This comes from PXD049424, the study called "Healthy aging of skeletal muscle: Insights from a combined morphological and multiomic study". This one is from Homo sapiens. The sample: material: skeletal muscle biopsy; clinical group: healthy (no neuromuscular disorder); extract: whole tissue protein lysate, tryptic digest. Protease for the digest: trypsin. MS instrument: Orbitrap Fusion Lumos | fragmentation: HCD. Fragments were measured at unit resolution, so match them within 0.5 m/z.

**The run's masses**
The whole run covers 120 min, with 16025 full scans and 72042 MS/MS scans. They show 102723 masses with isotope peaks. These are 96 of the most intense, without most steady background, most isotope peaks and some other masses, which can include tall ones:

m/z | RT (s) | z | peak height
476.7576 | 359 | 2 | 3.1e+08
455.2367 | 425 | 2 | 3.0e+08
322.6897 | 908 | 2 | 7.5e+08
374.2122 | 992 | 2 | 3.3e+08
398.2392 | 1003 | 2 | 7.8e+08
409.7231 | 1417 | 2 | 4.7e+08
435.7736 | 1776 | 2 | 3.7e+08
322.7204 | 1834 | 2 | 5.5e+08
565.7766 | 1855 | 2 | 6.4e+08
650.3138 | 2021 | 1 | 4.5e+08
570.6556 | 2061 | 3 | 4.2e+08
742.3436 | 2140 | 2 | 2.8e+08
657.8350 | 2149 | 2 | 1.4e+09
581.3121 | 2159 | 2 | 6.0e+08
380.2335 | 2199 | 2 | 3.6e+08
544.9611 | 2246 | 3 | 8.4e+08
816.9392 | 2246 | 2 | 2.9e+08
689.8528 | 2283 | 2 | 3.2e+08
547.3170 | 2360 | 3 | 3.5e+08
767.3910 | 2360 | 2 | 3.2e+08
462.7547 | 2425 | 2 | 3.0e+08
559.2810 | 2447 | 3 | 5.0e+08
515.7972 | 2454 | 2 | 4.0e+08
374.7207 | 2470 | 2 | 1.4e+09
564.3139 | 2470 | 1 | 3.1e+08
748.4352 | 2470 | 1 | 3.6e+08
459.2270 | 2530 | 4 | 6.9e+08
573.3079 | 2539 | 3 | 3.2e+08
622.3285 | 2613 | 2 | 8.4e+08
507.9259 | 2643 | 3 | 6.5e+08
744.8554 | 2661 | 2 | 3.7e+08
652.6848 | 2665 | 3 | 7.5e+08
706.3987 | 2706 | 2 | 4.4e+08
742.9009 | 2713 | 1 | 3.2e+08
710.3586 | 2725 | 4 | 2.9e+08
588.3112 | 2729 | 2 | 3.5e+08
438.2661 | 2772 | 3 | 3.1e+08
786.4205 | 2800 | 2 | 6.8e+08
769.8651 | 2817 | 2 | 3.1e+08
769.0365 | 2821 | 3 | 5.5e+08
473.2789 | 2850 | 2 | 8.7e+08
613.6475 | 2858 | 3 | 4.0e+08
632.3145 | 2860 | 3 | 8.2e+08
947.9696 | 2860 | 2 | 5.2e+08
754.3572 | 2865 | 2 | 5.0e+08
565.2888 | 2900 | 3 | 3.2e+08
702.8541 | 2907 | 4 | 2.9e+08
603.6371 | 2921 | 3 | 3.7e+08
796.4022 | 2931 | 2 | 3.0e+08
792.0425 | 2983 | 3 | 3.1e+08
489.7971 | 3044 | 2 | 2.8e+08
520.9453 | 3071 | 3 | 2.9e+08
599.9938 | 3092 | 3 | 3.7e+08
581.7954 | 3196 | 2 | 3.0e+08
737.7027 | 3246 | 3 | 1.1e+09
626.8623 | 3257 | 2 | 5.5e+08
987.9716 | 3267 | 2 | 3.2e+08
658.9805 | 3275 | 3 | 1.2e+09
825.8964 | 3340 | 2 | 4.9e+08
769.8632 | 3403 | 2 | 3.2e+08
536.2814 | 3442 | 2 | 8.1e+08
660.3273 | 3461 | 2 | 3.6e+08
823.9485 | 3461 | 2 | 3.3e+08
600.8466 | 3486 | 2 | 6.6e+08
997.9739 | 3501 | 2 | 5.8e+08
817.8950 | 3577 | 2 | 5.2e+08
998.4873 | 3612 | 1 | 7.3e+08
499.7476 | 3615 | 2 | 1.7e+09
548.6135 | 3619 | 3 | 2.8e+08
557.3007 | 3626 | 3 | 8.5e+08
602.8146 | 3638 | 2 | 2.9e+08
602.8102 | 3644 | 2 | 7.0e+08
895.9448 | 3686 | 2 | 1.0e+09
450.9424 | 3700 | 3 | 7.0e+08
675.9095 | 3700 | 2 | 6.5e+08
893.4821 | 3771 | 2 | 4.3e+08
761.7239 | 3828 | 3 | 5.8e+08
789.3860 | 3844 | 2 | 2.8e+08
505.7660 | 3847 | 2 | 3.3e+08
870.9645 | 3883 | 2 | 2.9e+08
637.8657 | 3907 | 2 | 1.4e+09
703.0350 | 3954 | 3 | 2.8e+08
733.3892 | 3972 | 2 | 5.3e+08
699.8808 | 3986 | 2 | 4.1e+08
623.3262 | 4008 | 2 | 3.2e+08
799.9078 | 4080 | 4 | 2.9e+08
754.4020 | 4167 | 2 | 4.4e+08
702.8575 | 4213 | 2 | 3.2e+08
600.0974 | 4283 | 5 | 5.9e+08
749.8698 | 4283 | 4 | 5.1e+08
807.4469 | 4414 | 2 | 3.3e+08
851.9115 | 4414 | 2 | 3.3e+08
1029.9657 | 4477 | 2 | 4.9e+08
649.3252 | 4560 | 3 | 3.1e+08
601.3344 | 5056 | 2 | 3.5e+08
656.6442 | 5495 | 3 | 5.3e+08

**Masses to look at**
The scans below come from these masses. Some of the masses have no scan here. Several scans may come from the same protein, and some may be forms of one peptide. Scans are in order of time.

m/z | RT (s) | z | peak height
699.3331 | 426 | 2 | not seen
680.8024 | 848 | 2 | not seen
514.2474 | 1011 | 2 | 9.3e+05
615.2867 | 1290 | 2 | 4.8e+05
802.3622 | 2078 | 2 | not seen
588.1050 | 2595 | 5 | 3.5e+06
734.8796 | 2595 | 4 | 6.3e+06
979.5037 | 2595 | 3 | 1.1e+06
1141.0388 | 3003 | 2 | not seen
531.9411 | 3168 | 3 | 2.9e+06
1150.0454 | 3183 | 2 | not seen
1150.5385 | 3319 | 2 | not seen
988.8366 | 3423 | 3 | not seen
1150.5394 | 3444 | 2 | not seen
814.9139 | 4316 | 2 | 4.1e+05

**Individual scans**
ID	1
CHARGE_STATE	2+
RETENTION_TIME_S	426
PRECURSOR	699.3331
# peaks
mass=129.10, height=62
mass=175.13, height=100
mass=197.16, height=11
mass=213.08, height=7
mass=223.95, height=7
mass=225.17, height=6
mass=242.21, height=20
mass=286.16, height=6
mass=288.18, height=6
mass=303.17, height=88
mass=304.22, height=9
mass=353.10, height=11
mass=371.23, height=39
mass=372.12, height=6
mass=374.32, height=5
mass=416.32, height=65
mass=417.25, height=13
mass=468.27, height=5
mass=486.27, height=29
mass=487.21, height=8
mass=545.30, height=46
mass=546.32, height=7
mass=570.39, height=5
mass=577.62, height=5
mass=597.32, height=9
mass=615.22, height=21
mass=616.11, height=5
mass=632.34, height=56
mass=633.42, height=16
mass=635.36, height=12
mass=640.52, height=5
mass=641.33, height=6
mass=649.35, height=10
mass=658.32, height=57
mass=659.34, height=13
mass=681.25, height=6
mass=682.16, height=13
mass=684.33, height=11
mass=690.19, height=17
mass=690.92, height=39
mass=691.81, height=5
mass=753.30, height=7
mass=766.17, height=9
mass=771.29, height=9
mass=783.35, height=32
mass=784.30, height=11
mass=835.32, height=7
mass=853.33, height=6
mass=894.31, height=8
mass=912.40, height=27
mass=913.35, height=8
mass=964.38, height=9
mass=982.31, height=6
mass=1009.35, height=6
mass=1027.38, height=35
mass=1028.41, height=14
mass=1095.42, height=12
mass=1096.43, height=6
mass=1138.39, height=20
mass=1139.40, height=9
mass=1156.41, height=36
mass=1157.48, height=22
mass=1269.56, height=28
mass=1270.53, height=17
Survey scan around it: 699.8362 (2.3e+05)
Top candidate: KLEDEC[Trioxidation]SELKR (fairly confident)
Peak annotations: y1+ at 175.13, y2+ at 303.17, y3+ at 416.32, y4+ at 545.30, y5+ at 632.34, y6+ at 783.35, y7+ at 912.40, y8+ at 1027.38, y9+ at 1156.41, y10+ at 1269.56, y10++ at 635.36, b2+ at 242.21, b3+ at 371.23, b4+ at 486.27, b5+ at 615.22, b6+ at 766.17, b7+ at 853.33, b8+ at 982.31, b9+ at 1095.42, y2-NH3+ at 286.16, y7-H2O+ at 894.31, y8-H2O+ at 1009.35, y9-H2O+ at 1138.39, b3-H2O+ at 353.10, b4-H2O+ at 468.27, b5-H2O+ at 597.32, b7-H2O+ at 835.32, b8-H2O+ at 964.38, prec-H2O++ at 690.19, b3+ 13C at 372.12, y3+ 13C at 417.25, b4+ 13C at 487.21, y4+ 13C at 546.32, b5+ 13C at 616.11, y5+ 13C at 633.42, y6+ 13C at 784.30, y7+ 13C at 913.35, y8+ 13C at 1028.41, b9+ 13C at 1096.43, y9+ 13C at 1157.48, y10+ 13C at 1270.53

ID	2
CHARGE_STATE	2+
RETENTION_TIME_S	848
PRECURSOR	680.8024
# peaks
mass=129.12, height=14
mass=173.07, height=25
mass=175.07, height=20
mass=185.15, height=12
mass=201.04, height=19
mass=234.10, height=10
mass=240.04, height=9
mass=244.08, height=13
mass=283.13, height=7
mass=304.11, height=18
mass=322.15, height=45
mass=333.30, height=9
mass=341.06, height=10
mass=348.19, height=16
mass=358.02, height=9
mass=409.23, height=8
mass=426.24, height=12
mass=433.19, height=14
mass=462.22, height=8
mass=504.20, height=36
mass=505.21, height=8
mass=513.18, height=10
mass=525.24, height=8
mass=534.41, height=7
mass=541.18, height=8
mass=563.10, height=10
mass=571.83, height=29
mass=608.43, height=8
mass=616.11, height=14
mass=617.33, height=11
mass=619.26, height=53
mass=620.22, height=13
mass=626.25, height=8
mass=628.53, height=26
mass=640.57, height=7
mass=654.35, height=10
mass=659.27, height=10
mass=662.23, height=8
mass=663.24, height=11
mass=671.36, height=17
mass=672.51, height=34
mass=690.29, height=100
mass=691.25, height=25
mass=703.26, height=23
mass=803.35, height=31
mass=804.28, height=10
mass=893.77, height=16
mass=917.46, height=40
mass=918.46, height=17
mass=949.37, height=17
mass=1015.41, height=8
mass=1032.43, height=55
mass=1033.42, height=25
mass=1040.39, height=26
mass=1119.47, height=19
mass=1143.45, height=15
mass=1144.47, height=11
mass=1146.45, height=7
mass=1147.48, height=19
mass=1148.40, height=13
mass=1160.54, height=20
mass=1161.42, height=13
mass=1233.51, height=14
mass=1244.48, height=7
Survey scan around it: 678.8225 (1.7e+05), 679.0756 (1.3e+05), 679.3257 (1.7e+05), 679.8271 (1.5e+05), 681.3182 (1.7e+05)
Top candidate: AEQDNLADAEER (confident)
Peak annotations: y1+ at 175.07, y2+ at 304.11, y3+ at 433.19, y4+ at 504.20, y5+ at 619.26, y6+ at 690.29, y7+ at 803.35, y8+ at 917.46, y9+ at 1032.43, y10+ at 1160.54, b2+ at 201.04, b6+ at 671.36, y9-NH3+ at 1015.41, y10-NH3+ at 1143.45, b5-NH3+ at 541.18, b6-NH3+ at 654.35, b10-NH3+ at 1040.39, a2+ at 173.07, y4+ 13C at 505.21, y5+ 13C at 620.22, y6+ 13C at 691.25, y7+ 13C at 804.28, y8+ 13C at 918.46, y9+ 13C at 1033.42, y10-NH3+ 13C at 1144.47, y10+ 13C at 1161.42

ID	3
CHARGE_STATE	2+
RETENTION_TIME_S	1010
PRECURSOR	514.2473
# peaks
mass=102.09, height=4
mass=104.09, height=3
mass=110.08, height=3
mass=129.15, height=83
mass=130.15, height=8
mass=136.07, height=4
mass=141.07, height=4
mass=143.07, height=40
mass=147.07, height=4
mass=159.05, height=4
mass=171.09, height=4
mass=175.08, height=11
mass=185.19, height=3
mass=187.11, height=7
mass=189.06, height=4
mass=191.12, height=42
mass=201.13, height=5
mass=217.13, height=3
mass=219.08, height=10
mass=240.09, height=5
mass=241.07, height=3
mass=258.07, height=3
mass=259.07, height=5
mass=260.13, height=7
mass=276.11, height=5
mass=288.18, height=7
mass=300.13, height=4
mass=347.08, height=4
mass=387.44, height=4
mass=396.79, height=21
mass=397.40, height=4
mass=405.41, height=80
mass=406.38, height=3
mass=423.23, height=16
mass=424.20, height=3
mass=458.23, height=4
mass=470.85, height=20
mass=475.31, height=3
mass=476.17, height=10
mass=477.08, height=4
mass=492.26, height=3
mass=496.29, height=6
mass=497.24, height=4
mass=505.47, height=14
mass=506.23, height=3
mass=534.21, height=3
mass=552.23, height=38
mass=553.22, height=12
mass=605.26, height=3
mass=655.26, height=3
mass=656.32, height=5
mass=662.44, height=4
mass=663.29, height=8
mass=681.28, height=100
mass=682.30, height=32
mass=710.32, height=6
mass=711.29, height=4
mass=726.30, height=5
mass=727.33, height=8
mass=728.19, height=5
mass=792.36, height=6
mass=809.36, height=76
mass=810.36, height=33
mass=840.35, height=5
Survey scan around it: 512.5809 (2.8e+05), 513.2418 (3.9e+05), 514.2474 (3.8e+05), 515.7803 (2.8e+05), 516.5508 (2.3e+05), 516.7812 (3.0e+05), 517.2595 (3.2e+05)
Top candidate: SMKEEFTR (confident)
Peak annotations: y1+ at 175.08, y2+ at 276.11, y3+ at 423.23, y4+ at 552.23, y5+ at 681.28, y6+ at 809.36, y6++ at 405.41, y7++ at 470.85, b2+ at 219.08, b3+ at 347.08, b4+ at 476.17, b5+ at 605.26, y2-H2O+ at 258.07, y2-NH3+ at 259.07, y4-H2O+ at 534.21, y5-H2O+ at 663.29, y6-NH3+ at 792.36, b2-H2O+ at 201.13, b4-H2O+ at 458.23, a2+ at 191.12, prec-H2O++ at 505.47, imm. M at 104.09, y3+ 13C at 424.20, b4+ 13C at 477.08, y4+ 13C at 553.22, y5+ 13C at 682.30, y6+ 13C at 810.36

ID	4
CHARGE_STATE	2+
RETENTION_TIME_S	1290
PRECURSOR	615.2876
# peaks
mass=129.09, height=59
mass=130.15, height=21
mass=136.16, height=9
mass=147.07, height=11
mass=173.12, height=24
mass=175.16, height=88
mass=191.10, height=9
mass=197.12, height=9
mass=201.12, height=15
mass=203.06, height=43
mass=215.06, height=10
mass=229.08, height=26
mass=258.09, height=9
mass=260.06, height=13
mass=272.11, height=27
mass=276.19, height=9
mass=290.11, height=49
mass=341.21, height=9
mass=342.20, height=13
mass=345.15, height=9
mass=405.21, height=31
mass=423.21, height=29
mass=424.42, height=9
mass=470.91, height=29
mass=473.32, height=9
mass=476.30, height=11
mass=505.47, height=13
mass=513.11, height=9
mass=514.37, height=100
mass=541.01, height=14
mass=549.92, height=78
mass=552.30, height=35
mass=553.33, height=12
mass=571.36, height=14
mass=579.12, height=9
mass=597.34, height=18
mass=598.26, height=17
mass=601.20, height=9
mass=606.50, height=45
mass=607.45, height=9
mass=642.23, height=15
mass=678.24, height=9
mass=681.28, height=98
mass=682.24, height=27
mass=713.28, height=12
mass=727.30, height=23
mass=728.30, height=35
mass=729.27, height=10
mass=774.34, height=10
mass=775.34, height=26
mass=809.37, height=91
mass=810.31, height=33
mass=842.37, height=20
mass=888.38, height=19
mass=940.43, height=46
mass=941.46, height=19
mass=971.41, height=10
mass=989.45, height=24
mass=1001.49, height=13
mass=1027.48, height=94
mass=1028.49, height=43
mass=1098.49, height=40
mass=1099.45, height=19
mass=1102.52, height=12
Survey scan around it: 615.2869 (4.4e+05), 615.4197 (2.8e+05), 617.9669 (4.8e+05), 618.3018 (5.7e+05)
Compared with scan 3, the neutral mass is about 202.08 Da heavier. Shared peaks include scan 3's y2+, y3+, y4+, y5+, y6+ and y7++. Moved by the same mass: scan 3's b4+ to 678.24 (b6+ here).
Top candidate: MASMKEEFTR (confident)
Peak annotations: y2+ at 276.19, y3+ at 423.21, y4+ at 552.30, y5+ at 681.28, y5++ at 341.21, y6+ at 809.37, y7+ at 940.43, y7++ at 470.91, y8+ at 1027.48, y8++ at 514.37, y9+ at 1098.49, y9++ at 549.92, b2+ at 203.06, b3+ at 290.11, b6+ at 678.24, y2-H2O+ at 258.09, b3-H2O+ at 272.11, y1+ or a2+ at 175.16, y6++ or y3-H2O+ at 405.21, prec-H2O++ at 606.50, y4+ 13C at 553.33, y5+ 13C at 682.24, y6+ 13C at 810.31, y7+ 13C at 941.46, y8+ 13C at 1028.49, y9+ 13C at 1099.45

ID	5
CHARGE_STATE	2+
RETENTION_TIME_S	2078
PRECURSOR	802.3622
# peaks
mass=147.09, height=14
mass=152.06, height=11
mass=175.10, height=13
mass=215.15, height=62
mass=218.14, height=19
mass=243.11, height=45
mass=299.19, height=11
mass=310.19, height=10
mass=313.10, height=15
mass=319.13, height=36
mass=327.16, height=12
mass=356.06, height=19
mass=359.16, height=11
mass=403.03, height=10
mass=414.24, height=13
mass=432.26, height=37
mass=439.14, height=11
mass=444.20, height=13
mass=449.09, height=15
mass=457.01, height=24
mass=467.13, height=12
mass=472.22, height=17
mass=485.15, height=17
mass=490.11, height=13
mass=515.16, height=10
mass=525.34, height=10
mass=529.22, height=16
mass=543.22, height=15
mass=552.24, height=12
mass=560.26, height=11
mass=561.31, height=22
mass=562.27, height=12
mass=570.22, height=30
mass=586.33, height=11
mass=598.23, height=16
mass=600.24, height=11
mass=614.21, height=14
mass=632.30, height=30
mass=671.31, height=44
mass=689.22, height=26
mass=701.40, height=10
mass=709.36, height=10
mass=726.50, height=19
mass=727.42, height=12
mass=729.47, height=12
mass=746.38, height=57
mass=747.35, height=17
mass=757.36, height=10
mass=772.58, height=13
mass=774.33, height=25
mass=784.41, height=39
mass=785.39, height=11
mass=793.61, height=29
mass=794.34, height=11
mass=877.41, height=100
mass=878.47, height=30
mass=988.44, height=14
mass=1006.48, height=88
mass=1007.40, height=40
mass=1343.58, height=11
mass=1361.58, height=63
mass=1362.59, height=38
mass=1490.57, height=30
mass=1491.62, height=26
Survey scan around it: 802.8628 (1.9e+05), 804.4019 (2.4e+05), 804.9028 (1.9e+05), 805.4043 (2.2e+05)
Top candidate: LED[Dehydrated]EEEMNAELTAK (tentative) or LEDE[Dehydrated]EEMNAELTAK (doubtful) or LEDEE[Dehydrated]EMNAELTAK (doubtful)
Peak annotations for the leading candidate: y1+ at 147.09, y2+ at 218.14, y3+ at 319.13, y4+ at 432.26, y5+ at 561.31, y6+ at 632.30, y7+ at 746.38, y8+ at 877.41, y8++ at 439.14, y9+ at 1006.48, y12+ at 1361.58, y13+ at 1490.57, b2+ at 243.11, b5+ at 598.23, y4-H2O+ at 414.24, y5-H2O+ at 543.22, y9-H2O+ at 988.44, y12-H2O+ at 1343.58, a2+ at 215.15, a5+ at 570.22, prec-H2O++ at 793.61, y7+ 13C at 747.35, y8+ 13C at 878.47, y9+ 13C at 1007.40, y12+ 13C at 1362.59, y13+ 13C at 1491.62

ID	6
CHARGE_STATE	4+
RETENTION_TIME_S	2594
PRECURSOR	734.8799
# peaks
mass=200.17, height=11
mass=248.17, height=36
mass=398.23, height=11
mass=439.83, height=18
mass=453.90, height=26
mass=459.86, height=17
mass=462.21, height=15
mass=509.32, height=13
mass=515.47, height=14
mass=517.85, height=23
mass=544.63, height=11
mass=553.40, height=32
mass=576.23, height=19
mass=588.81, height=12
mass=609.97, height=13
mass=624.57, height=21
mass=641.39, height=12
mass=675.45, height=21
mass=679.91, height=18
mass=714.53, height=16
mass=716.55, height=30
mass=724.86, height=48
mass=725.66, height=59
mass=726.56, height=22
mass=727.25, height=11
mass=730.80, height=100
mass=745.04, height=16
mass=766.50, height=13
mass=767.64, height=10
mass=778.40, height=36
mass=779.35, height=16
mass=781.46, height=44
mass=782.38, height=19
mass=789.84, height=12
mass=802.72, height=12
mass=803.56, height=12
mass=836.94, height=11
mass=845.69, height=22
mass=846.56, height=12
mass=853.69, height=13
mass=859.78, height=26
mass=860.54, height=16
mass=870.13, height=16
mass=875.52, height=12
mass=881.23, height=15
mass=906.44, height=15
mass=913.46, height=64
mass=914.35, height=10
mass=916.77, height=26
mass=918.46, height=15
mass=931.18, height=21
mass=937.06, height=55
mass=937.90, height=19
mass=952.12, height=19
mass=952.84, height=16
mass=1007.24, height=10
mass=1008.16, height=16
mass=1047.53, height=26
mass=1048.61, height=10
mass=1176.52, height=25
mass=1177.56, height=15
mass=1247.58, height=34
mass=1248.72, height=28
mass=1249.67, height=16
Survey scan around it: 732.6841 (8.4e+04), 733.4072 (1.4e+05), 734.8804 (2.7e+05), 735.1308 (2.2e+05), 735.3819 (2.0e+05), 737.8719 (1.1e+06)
Top candidate: KALQEAHQQALDDLQAEEDKVNTLTK (confident)
Peak annotations: y2+ at 248.17, y4+ at 462.21, y5+ at 576.23, y6+ at 675.45, y8+ at 918.46, y8++ at 459.86, y9+ at 1047.53, y10+ at 1176.52, y10++ at 588.81, y11+ at 1247.58, y13++ at 745.04, y14++ at 802.72, y16++ at 916.77, y17++ at 952.12, y24+++ at 913.46, b2+ at 200.17, b6+ at 641.39, b7+ at 778.40, b8+ at 906.44, b8++ at 453.90, b9++ at 517.85, b10++ at 553.40, b11++ at 609.97, b13++ at 724.86, b14++ at 781.46, b15++ at 845.69, b16++ at 881.23, y15++ or b23+++ at 859.78, b7+ 13C at 779.35, y9+ 13C at 1048.61, y10+ 13C at 1177.56

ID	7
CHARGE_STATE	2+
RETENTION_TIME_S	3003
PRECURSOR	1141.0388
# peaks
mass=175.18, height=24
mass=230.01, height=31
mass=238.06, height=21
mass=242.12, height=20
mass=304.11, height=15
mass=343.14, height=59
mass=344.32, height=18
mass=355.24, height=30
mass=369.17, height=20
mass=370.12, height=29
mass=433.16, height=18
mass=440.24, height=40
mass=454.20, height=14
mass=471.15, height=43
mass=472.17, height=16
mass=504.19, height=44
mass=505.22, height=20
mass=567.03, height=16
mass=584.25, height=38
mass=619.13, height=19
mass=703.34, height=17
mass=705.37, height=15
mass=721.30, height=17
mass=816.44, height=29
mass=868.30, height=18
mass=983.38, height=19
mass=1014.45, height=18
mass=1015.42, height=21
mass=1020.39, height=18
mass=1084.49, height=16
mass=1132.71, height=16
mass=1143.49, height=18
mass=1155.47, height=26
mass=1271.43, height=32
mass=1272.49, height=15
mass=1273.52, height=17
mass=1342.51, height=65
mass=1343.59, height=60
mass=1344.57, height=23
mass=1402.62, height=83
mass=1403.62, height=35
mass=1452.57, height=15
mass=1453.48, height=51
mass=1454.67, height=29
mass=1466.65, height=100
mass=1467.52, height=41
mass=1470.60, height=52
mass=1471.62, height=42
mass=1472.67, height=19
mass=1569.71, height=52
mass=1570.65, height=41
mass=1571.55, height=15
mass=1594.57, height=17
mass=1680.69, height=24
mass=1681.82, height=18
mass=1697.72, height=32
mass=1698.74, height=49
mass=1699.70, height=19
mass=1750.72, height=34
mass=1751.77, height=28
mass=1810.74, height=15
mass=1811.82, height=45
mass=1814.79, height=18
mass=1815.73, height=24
Top candidate: NDLQLQVQAEQD[Dehydrated]NLADAEER (tentative) or NDLQLQVQAE[Dehydrated]QDNLADAEER (doubtful)
Peak annotations for the leading candidate: y1+ at 175.18, y2+ at 304.11, y3+ at 433.16, y4+ at 504.19, y5+ at 619.13, y9+ at 1014.45, y11+ at 1271.43, y12+ at 1342.51, y13+ at 1470.60, y14+ at 1569.71, y15+ at 1697.72, y16+ at 1810.74, y19++ at 1084.49, b2+ at 230.01, b3+ at 343.14, b4+ at 471.15, b5+ at 584.25, y13-H2O+ at 1452.57, y15-NH3+ at 1680.69, b4-NH3+ at 454.20, b4+ 13C at 472.17, y11+ 13C at 1272.49, y12+ 13C at 1343.59, y13+ 13C at 1471.62, y14+ 13C at 1570.65, y15-NH3+ 13C at 1681.82

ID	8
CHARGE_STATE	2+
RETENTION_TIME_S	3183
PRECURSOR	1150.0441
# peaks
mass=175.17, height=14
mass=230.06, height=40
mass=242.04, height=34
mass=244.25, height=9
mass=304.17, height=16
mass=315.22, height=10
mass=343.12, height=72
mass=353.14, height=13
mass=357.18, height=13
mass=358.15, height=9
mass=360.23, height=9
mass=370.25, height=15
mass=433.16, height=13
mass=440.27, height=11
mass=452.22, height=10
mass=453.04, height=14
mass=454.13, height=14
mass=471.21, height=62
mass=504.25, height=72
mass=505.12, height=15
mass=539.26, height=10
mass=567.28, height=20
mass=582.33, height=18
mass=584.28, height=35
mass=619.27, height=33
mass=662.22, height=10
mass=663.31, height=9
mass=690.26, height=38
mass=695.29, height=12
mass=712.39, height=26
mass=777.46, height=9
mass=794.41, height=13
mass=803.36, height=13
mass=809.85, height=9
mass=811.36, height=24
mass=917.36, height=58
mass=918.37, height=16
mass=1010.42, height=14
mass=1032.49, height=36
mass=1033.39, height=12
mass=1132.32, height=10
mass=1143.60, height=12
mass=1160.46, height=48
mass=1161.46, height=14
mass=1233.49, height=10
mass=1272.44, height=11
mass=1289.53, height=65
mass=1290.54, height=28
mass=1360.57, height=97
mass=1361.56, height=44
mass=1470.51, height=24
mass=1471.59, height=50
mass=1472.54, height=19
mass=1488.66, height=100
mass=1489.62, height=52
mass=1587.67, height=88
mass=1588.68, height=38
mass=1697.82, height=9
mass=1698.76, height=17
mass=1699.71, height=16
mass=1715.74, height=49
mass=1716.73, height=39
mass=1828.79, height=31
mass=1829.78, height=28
Relative to scan 2, the neutral mass is about 938.48 Da heavier. Recurring here: that scan's y3+, y4+, y5+, y6+, y7+, y8+, y9+ and y10+.
Top candidate: NDLQLQVQAEQDNLADAEER (confident)
Peak annotations: y1+ at 175.17, y2+ at 304.17, y3+ at 433.16, y4+ at 504.25, y5+ at 619.27, y6+ at 690.26, y7+ at 803.36, y8+ at 917.36, y9+ at 1032.49, y10+ at 1160.46, y11+ at 1289.53, y12+ at 1360.57, y13+ at 1488.66, y14+ at 1587.67, y15+ at 1715.74, y16+ at 1828.79, b2+ at 230.06, b3+ at 343.12, b4+ at 471.21, b5+ at 584.28, b6+ at 712.39, b7+ at 811.36, b9+ at 1010.42, y11-NH3+ at 1272.44, y13-NH3+ at 1471.59, y15-H2O+ at 1697.82, y15-NH3+ at 1698.76, b4-H2O+ at 453.04, b5-NH3+ at 567.28, b6-NH3+ at 695.29, b7-NH3+ at 794.41, a3+ at 315.22, y4+ 13C at 505.12, y8+ 13C at 918.37, y9+ 13C at 1033.39, y10+ 13C at 1161.46, y11+ 13C at 1290.54, y12+ 13C at 1361.56, y13-NH3+ 13C at 1472.54, y13+ 13C at 1489.62, y14+ 13C at 1588.68, y15-NH3+ 13C at 1699.71, y15+ 13C at 1716.73, y16+ 13C at 1829.78

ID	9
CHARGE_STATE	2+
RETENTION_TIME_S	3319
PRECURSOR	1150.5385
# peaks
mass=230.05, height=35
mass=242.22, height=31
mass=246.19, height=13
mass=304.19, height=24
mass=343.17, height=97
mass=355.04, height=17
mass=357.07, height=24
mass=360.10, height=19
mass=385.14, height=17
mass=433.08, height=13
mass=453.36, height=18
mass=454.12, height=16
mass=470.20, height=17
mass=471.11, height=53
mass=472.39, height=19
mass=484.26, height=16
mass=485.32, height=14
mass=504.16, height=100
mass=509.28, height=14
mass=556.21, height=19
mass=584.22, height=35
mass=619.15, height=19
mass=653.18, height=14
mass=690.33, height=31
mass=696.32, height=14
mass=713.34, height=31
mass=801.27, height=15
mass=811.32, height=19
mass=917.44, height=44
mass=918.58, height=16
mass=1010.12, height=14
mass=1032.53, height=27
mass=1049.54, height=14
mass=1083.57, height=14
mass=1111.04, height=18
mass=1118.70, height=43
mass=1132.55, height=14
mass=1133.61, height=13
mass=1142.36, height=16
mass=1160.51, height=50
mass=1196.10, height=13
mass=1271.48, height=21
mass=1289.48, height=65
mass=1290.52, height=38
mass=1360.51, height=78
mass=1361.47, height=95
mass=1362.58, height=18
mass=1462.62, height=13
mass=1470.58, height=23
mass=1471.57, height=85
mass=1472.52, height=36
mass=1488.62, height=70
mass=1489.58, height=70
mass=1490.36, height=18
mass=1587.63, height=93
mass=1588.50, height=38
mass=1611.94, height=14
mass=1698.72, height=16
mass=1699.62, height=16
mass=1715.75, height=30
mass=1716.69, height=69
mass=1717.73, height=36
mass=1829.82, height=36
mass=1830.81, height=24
Compared with scan 8, the neutral mass is about 0.99 Da heavier. Shared peaks include that scan's y6+, y8+, y9+, y10+, y11+, y12+, y13+ and y14+.
Top candidate: NDLQLQ[Deamidated]VQAEQDNLADAEER (fairly confident)
Peak annotations: y2+ at 304.19, y3+ at 433.08, y4+ at 504.16, y5+ at 619.15, y6+ at 690.33, y8+ at 917.44, y9+ at 1032.53, y10+ at 1160.51, y11+ at 1289.48, y12+ at 1360.51, y13+ at 1488.62, y14+ at 1587.63, y15+ at 1716.69, y16+ at 1829.82, b2+ at 230.05, b3+ at 343.17, b4+ at 471.11, b5+ at 584.22, b6+ at 713.34, y11-H2O+ at 1271.48, y13-H2O+ at 1470.58, y13-NH3+ at 1471.57, y15-H2O+ at 1698.72, b6-NH3+ at 696.32, a5+ at 556.21, y8+ 13C at 918.58, y11+ 13C at 1290.52, y13-NH3+ 13C at 1472.52, y13+ 13C at 1489.58, y14+ 13C at 1588.50, y15-H2O+ 13C at 1699.62, y15+ 13C at 1717.73, y16+ 13C at 1830.81

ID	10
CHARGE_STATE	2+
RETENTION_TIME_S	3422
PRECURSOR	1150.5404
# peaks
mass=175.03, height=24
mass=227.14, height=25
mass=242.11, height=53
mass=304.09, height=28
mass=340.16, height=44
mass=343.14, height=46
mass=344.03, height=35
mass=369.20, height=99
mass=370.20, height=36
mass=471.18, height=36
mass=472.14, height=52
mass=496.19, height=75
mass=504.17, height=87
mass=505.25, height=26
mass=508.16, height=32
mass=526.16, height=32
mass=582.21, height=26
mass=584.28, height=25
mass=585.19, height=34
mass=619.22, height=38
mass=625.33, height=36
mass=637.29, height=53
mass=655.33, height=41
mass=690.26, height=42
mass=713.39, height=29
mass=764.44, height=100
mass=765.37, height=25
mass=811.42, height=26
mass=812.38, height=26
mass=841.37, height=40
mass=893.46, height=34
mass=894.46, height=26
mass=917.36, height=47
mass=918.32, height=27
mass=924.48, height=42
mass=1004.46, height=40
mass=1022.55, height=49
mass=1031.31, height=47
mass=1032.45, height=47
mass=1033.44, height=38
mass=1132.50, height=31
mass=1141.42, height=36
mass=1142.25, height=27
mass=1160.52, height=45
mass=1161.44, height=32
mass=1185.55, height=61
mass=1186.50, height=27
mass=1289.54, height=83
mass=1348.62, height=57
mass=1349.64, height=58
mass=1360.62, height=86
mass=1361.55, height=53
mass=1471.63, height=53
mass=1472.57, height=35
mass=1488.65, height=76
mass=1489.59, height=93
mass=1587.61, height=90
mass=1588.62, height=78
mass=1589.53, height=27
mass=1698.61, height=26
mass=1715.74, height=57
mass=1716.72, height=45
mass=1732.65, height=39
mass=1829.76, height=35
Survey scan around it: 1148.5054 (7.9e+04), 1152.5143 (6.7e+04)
The same precursor as scan 9, but 2 min later. Shared peaks include that scan's y9+, y10+, y11+, y12+, y13+, y14+, y15+ and y16+.
Top candidate: NDLQLQ[Deamidated]VQAEQDNLADAEER (tentative) or NDLQ[Deamidated]LQVQAEQDNLADAEER (doubtful) or NDLQLQVQAEQDNLADAEER selected as M+1 (doubtful) or N[Deamidated]DLQLQVQAEQDNLADAEER (doubtful)
Peak annotations for the leading candidate: y1+ at 175.03, y2+ at 304.09, y4+ at 504.17, y5+ at 619.22, y6+ at 690.26, y8+ at 917.36, y9+ at 1032.45, y10+ at 1160.52, y11+ at 1289.54, y12+ at 1360.62, y13+ at 1488.65, y14+ at 1587.61, y15+ at 1716.72, y16+ at 1829.76, b3+ at 343.14, b4+ at 471.18, b5+ at 584.28, b6+ at 713.39, b7+ at 812.38, prec-H2O++ at 1141.42, y4+ 13C at 505.25, y8+ 13C at 918.32, y9+ 13C at 1033.44, y10+ 13C at 1161.44, y12+ 13C at 1361.55, y14+ 13C at 1588.62

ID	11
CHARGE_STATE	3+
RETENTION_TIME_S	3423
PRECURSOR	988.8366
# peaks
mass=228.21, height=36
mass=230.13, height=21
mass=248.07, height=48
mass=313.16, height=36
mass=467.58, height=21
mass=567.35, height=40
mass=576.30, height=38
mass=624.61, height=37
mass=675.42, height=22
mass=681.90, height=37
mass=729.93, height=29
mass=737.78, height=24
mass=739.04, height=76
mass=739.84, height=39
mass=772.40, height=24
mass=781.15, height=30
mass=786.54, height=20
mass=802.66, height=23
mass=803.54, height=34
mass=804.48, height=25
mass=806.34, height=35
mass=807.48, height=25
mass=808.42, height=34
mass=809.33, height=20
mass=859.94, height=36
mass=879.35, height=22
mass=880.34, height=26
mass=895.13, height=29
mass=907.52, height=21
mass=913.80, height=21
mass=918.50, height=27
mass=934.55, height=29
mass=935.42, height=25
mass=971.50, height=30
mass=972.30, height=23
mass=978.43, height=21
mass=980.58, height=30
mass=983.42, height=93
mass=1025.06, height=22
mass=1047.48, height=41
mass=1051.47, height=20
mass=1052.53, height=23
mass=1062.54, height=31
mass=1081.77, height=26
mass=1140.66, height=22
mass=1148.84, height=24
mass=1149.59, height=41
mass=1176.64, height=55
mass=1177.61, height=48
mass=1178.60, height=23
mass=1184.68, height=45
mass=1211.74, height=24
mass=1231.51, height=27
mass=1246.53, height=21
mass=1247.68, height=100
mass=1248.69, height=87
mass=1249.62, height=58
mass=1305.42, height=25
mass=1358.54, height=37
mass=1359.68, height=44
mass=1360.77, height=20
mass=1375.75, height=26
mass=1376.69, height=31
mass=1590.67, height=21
Relative to scan 6, this peptide measures about 28.00 Da heavier. Recurring here: that scan's y2+, y5+, y6+, y8+, y9+, y10+, y11+ and y14++. Moved by the same mass, divided by the ion's charge: that scan's b2+ to 228.21, b7+ to 806.34, b8+ to 934.55, b10++ to 567.35, b13++ to 739.04.
Top candidate: [Formyl]-KALQEAHQQALDDLQAEEDKVNTLTK (tentative) or K[Formyl]ALQEAHQQALDDLQAEEDKVNTLTK (doubtful)
Peak annotations for the leading candidate: y2+ at 248.07, y5+ at 576.30, y6+ at 675.42, y7+ at 803.54, y8+ at 918.50, y9+ at 1047.48, y10+ at 1176.64, y11+ at 1247.68, y12+ at 1375.75, y14++ at 802.66, y20++ at 1148.84, b2+ at 228.21, b7+ at 806.34, b8+ at 934.55, b9+ at 1062.54, b10++ at 567.35, b11+ at 1246.53, b13++ at 739.04, b16++ at 895.13, b19++ at 1081.77, y2-H2O+ at 230.13, b13-H2O++ at 729.93, a3+ at 313.16, b14-H2O++ or y7-NH3+ at 786.54, y10+ 13C at 1177.61

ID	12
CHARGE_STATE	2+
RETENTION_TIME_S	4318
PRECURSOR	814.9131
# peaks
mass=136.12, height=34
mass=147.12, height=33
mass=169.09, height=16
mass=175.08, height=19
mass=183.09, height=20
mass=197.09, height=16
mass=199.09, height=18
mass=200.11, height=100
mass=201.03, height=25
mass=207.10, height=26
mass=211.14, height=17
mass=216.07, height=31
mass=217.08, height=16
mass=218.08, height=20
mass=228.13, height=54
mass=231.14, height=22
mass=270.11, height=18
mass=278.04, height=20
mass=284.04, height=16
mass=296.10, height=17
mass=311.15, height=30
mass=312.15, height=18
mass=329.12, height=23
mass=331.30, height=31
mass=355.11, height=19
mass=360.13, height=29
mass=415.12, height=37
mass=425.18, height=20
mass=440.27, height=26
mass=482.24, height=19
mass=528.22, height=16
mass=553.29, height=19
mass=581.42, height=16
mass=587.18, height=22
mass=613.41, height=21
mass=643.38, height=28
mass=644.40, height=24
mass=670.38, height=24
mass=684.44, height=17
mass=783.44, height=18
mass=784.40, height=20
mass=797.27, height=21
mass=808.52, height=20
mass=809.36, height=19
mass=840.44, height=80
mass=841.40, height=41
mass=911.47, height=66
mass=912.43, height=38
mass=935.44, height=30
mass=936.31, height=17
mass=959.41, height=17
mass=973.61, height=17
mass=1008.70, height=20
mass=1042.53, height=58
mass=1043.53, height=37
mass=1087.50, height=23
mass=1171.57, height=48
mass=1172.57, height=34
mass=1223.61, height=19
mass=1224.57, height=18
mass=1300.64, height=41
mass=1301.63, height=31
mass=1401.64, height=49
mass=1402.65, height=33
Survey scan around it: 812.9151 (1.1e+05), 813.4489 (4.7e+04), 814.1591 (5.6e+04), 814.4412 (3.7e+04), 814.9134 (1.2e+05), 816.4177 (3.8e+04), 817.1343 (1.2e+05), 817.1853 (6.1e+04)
Top candidate: NLTEEMAGLD[Dehydrated]EIIAK (leaning) or NLTEEMAGLDE[Dehydrated]IIAK (doubtful)
Peak annotations for the leading candidate: y1+ at 147.12, y2+ at 218.08, y3+ at 331.30, y6+ at 670.38, y7+ at 783.44, y8+ at 840.44, y9+ at 911.47, y10+ at 1042.53, y11+ at 1171.57, y12+ at 1300.64, y13+ at 1401.64, b2+ at 228.13, b3+ at 329.12, b5+ at 587.18, b9+ at 959.41, b2-NH3+ at 211.14, b3-H2O+ at 311.15, b4-H2O+ at 440.27, a2+ at 200.11, y8+ 13C at 841.40, y9+ 13C at 912.43, y10+ 13C at 1043.53, y11+ 13C at 1172.57, y12+ 13C at 1301.63, y13+ 13C at 1402.65

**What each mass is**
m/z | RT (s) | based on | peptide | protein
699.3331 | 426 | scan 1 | KLEDEC[Trioxidation]SELKR | MYH7
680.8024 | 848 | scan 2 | AEQDNLADAEER | MYH7 (or a close relative)
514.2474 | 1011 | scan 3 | SMKEEFTR | MYH7
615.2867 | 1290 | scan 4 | MASMKEEFTR | MYH7
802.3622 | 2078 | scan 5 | LED[Dehydrated]EEEMNAELTAK (site uncertain) | MYH7 (or a close relative)
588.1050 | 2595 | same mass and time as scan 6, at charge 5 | KALQEAHQQALDDLQAEEDKVNTLTK | MYH7
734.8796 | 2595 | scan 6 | KALQEAHQQALDDLQAEEDKVNTLTK | MYH7
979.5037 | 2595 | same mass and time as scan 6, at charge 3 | KALQEAHQQALDDLQAEEDKVNTLTK | MYH7
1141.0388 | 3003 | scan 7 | NDLQLQVQAEQD[Dehydrated]NLADAEER (only a guess) | MYH7, if the peptide is right
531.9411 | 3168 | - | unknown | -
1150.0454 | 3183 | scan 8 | NDLQLQVQAEQDNLADAEER | MYH7
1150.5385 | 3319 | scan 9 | NDLQLQ[Deamidated]VQAEQDNLADAEER | MYH7
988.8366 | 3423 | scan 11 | [Formyl]-KALQEAHQQALDDLQAEEDKVNTLTK (uncertain) | MYH7, if the peptide is right
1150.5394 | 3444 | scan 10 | NDLQLQ[Deamidated]VQAEQDNLADAEER (modification uncertain) | MYH7
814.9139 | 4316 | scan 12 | NLTEEMAGLD[Dehydrated]EIIAK (site uncertain) | MYH7 (or a close relative)

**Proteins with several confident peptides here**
- Scans 1, 2, 3, 4, 5, 6, 8, 9, 10 and 12: 8 peptides of Myosin-7 (MYH7, P12883). These scans cover residues 849-858, 885-904, 926-939, 942-952, 977-991 and 997-1022 of its 1935 residues. 3 of the peptides could also come from a close relative. Scans 7 and 11 may belong here too.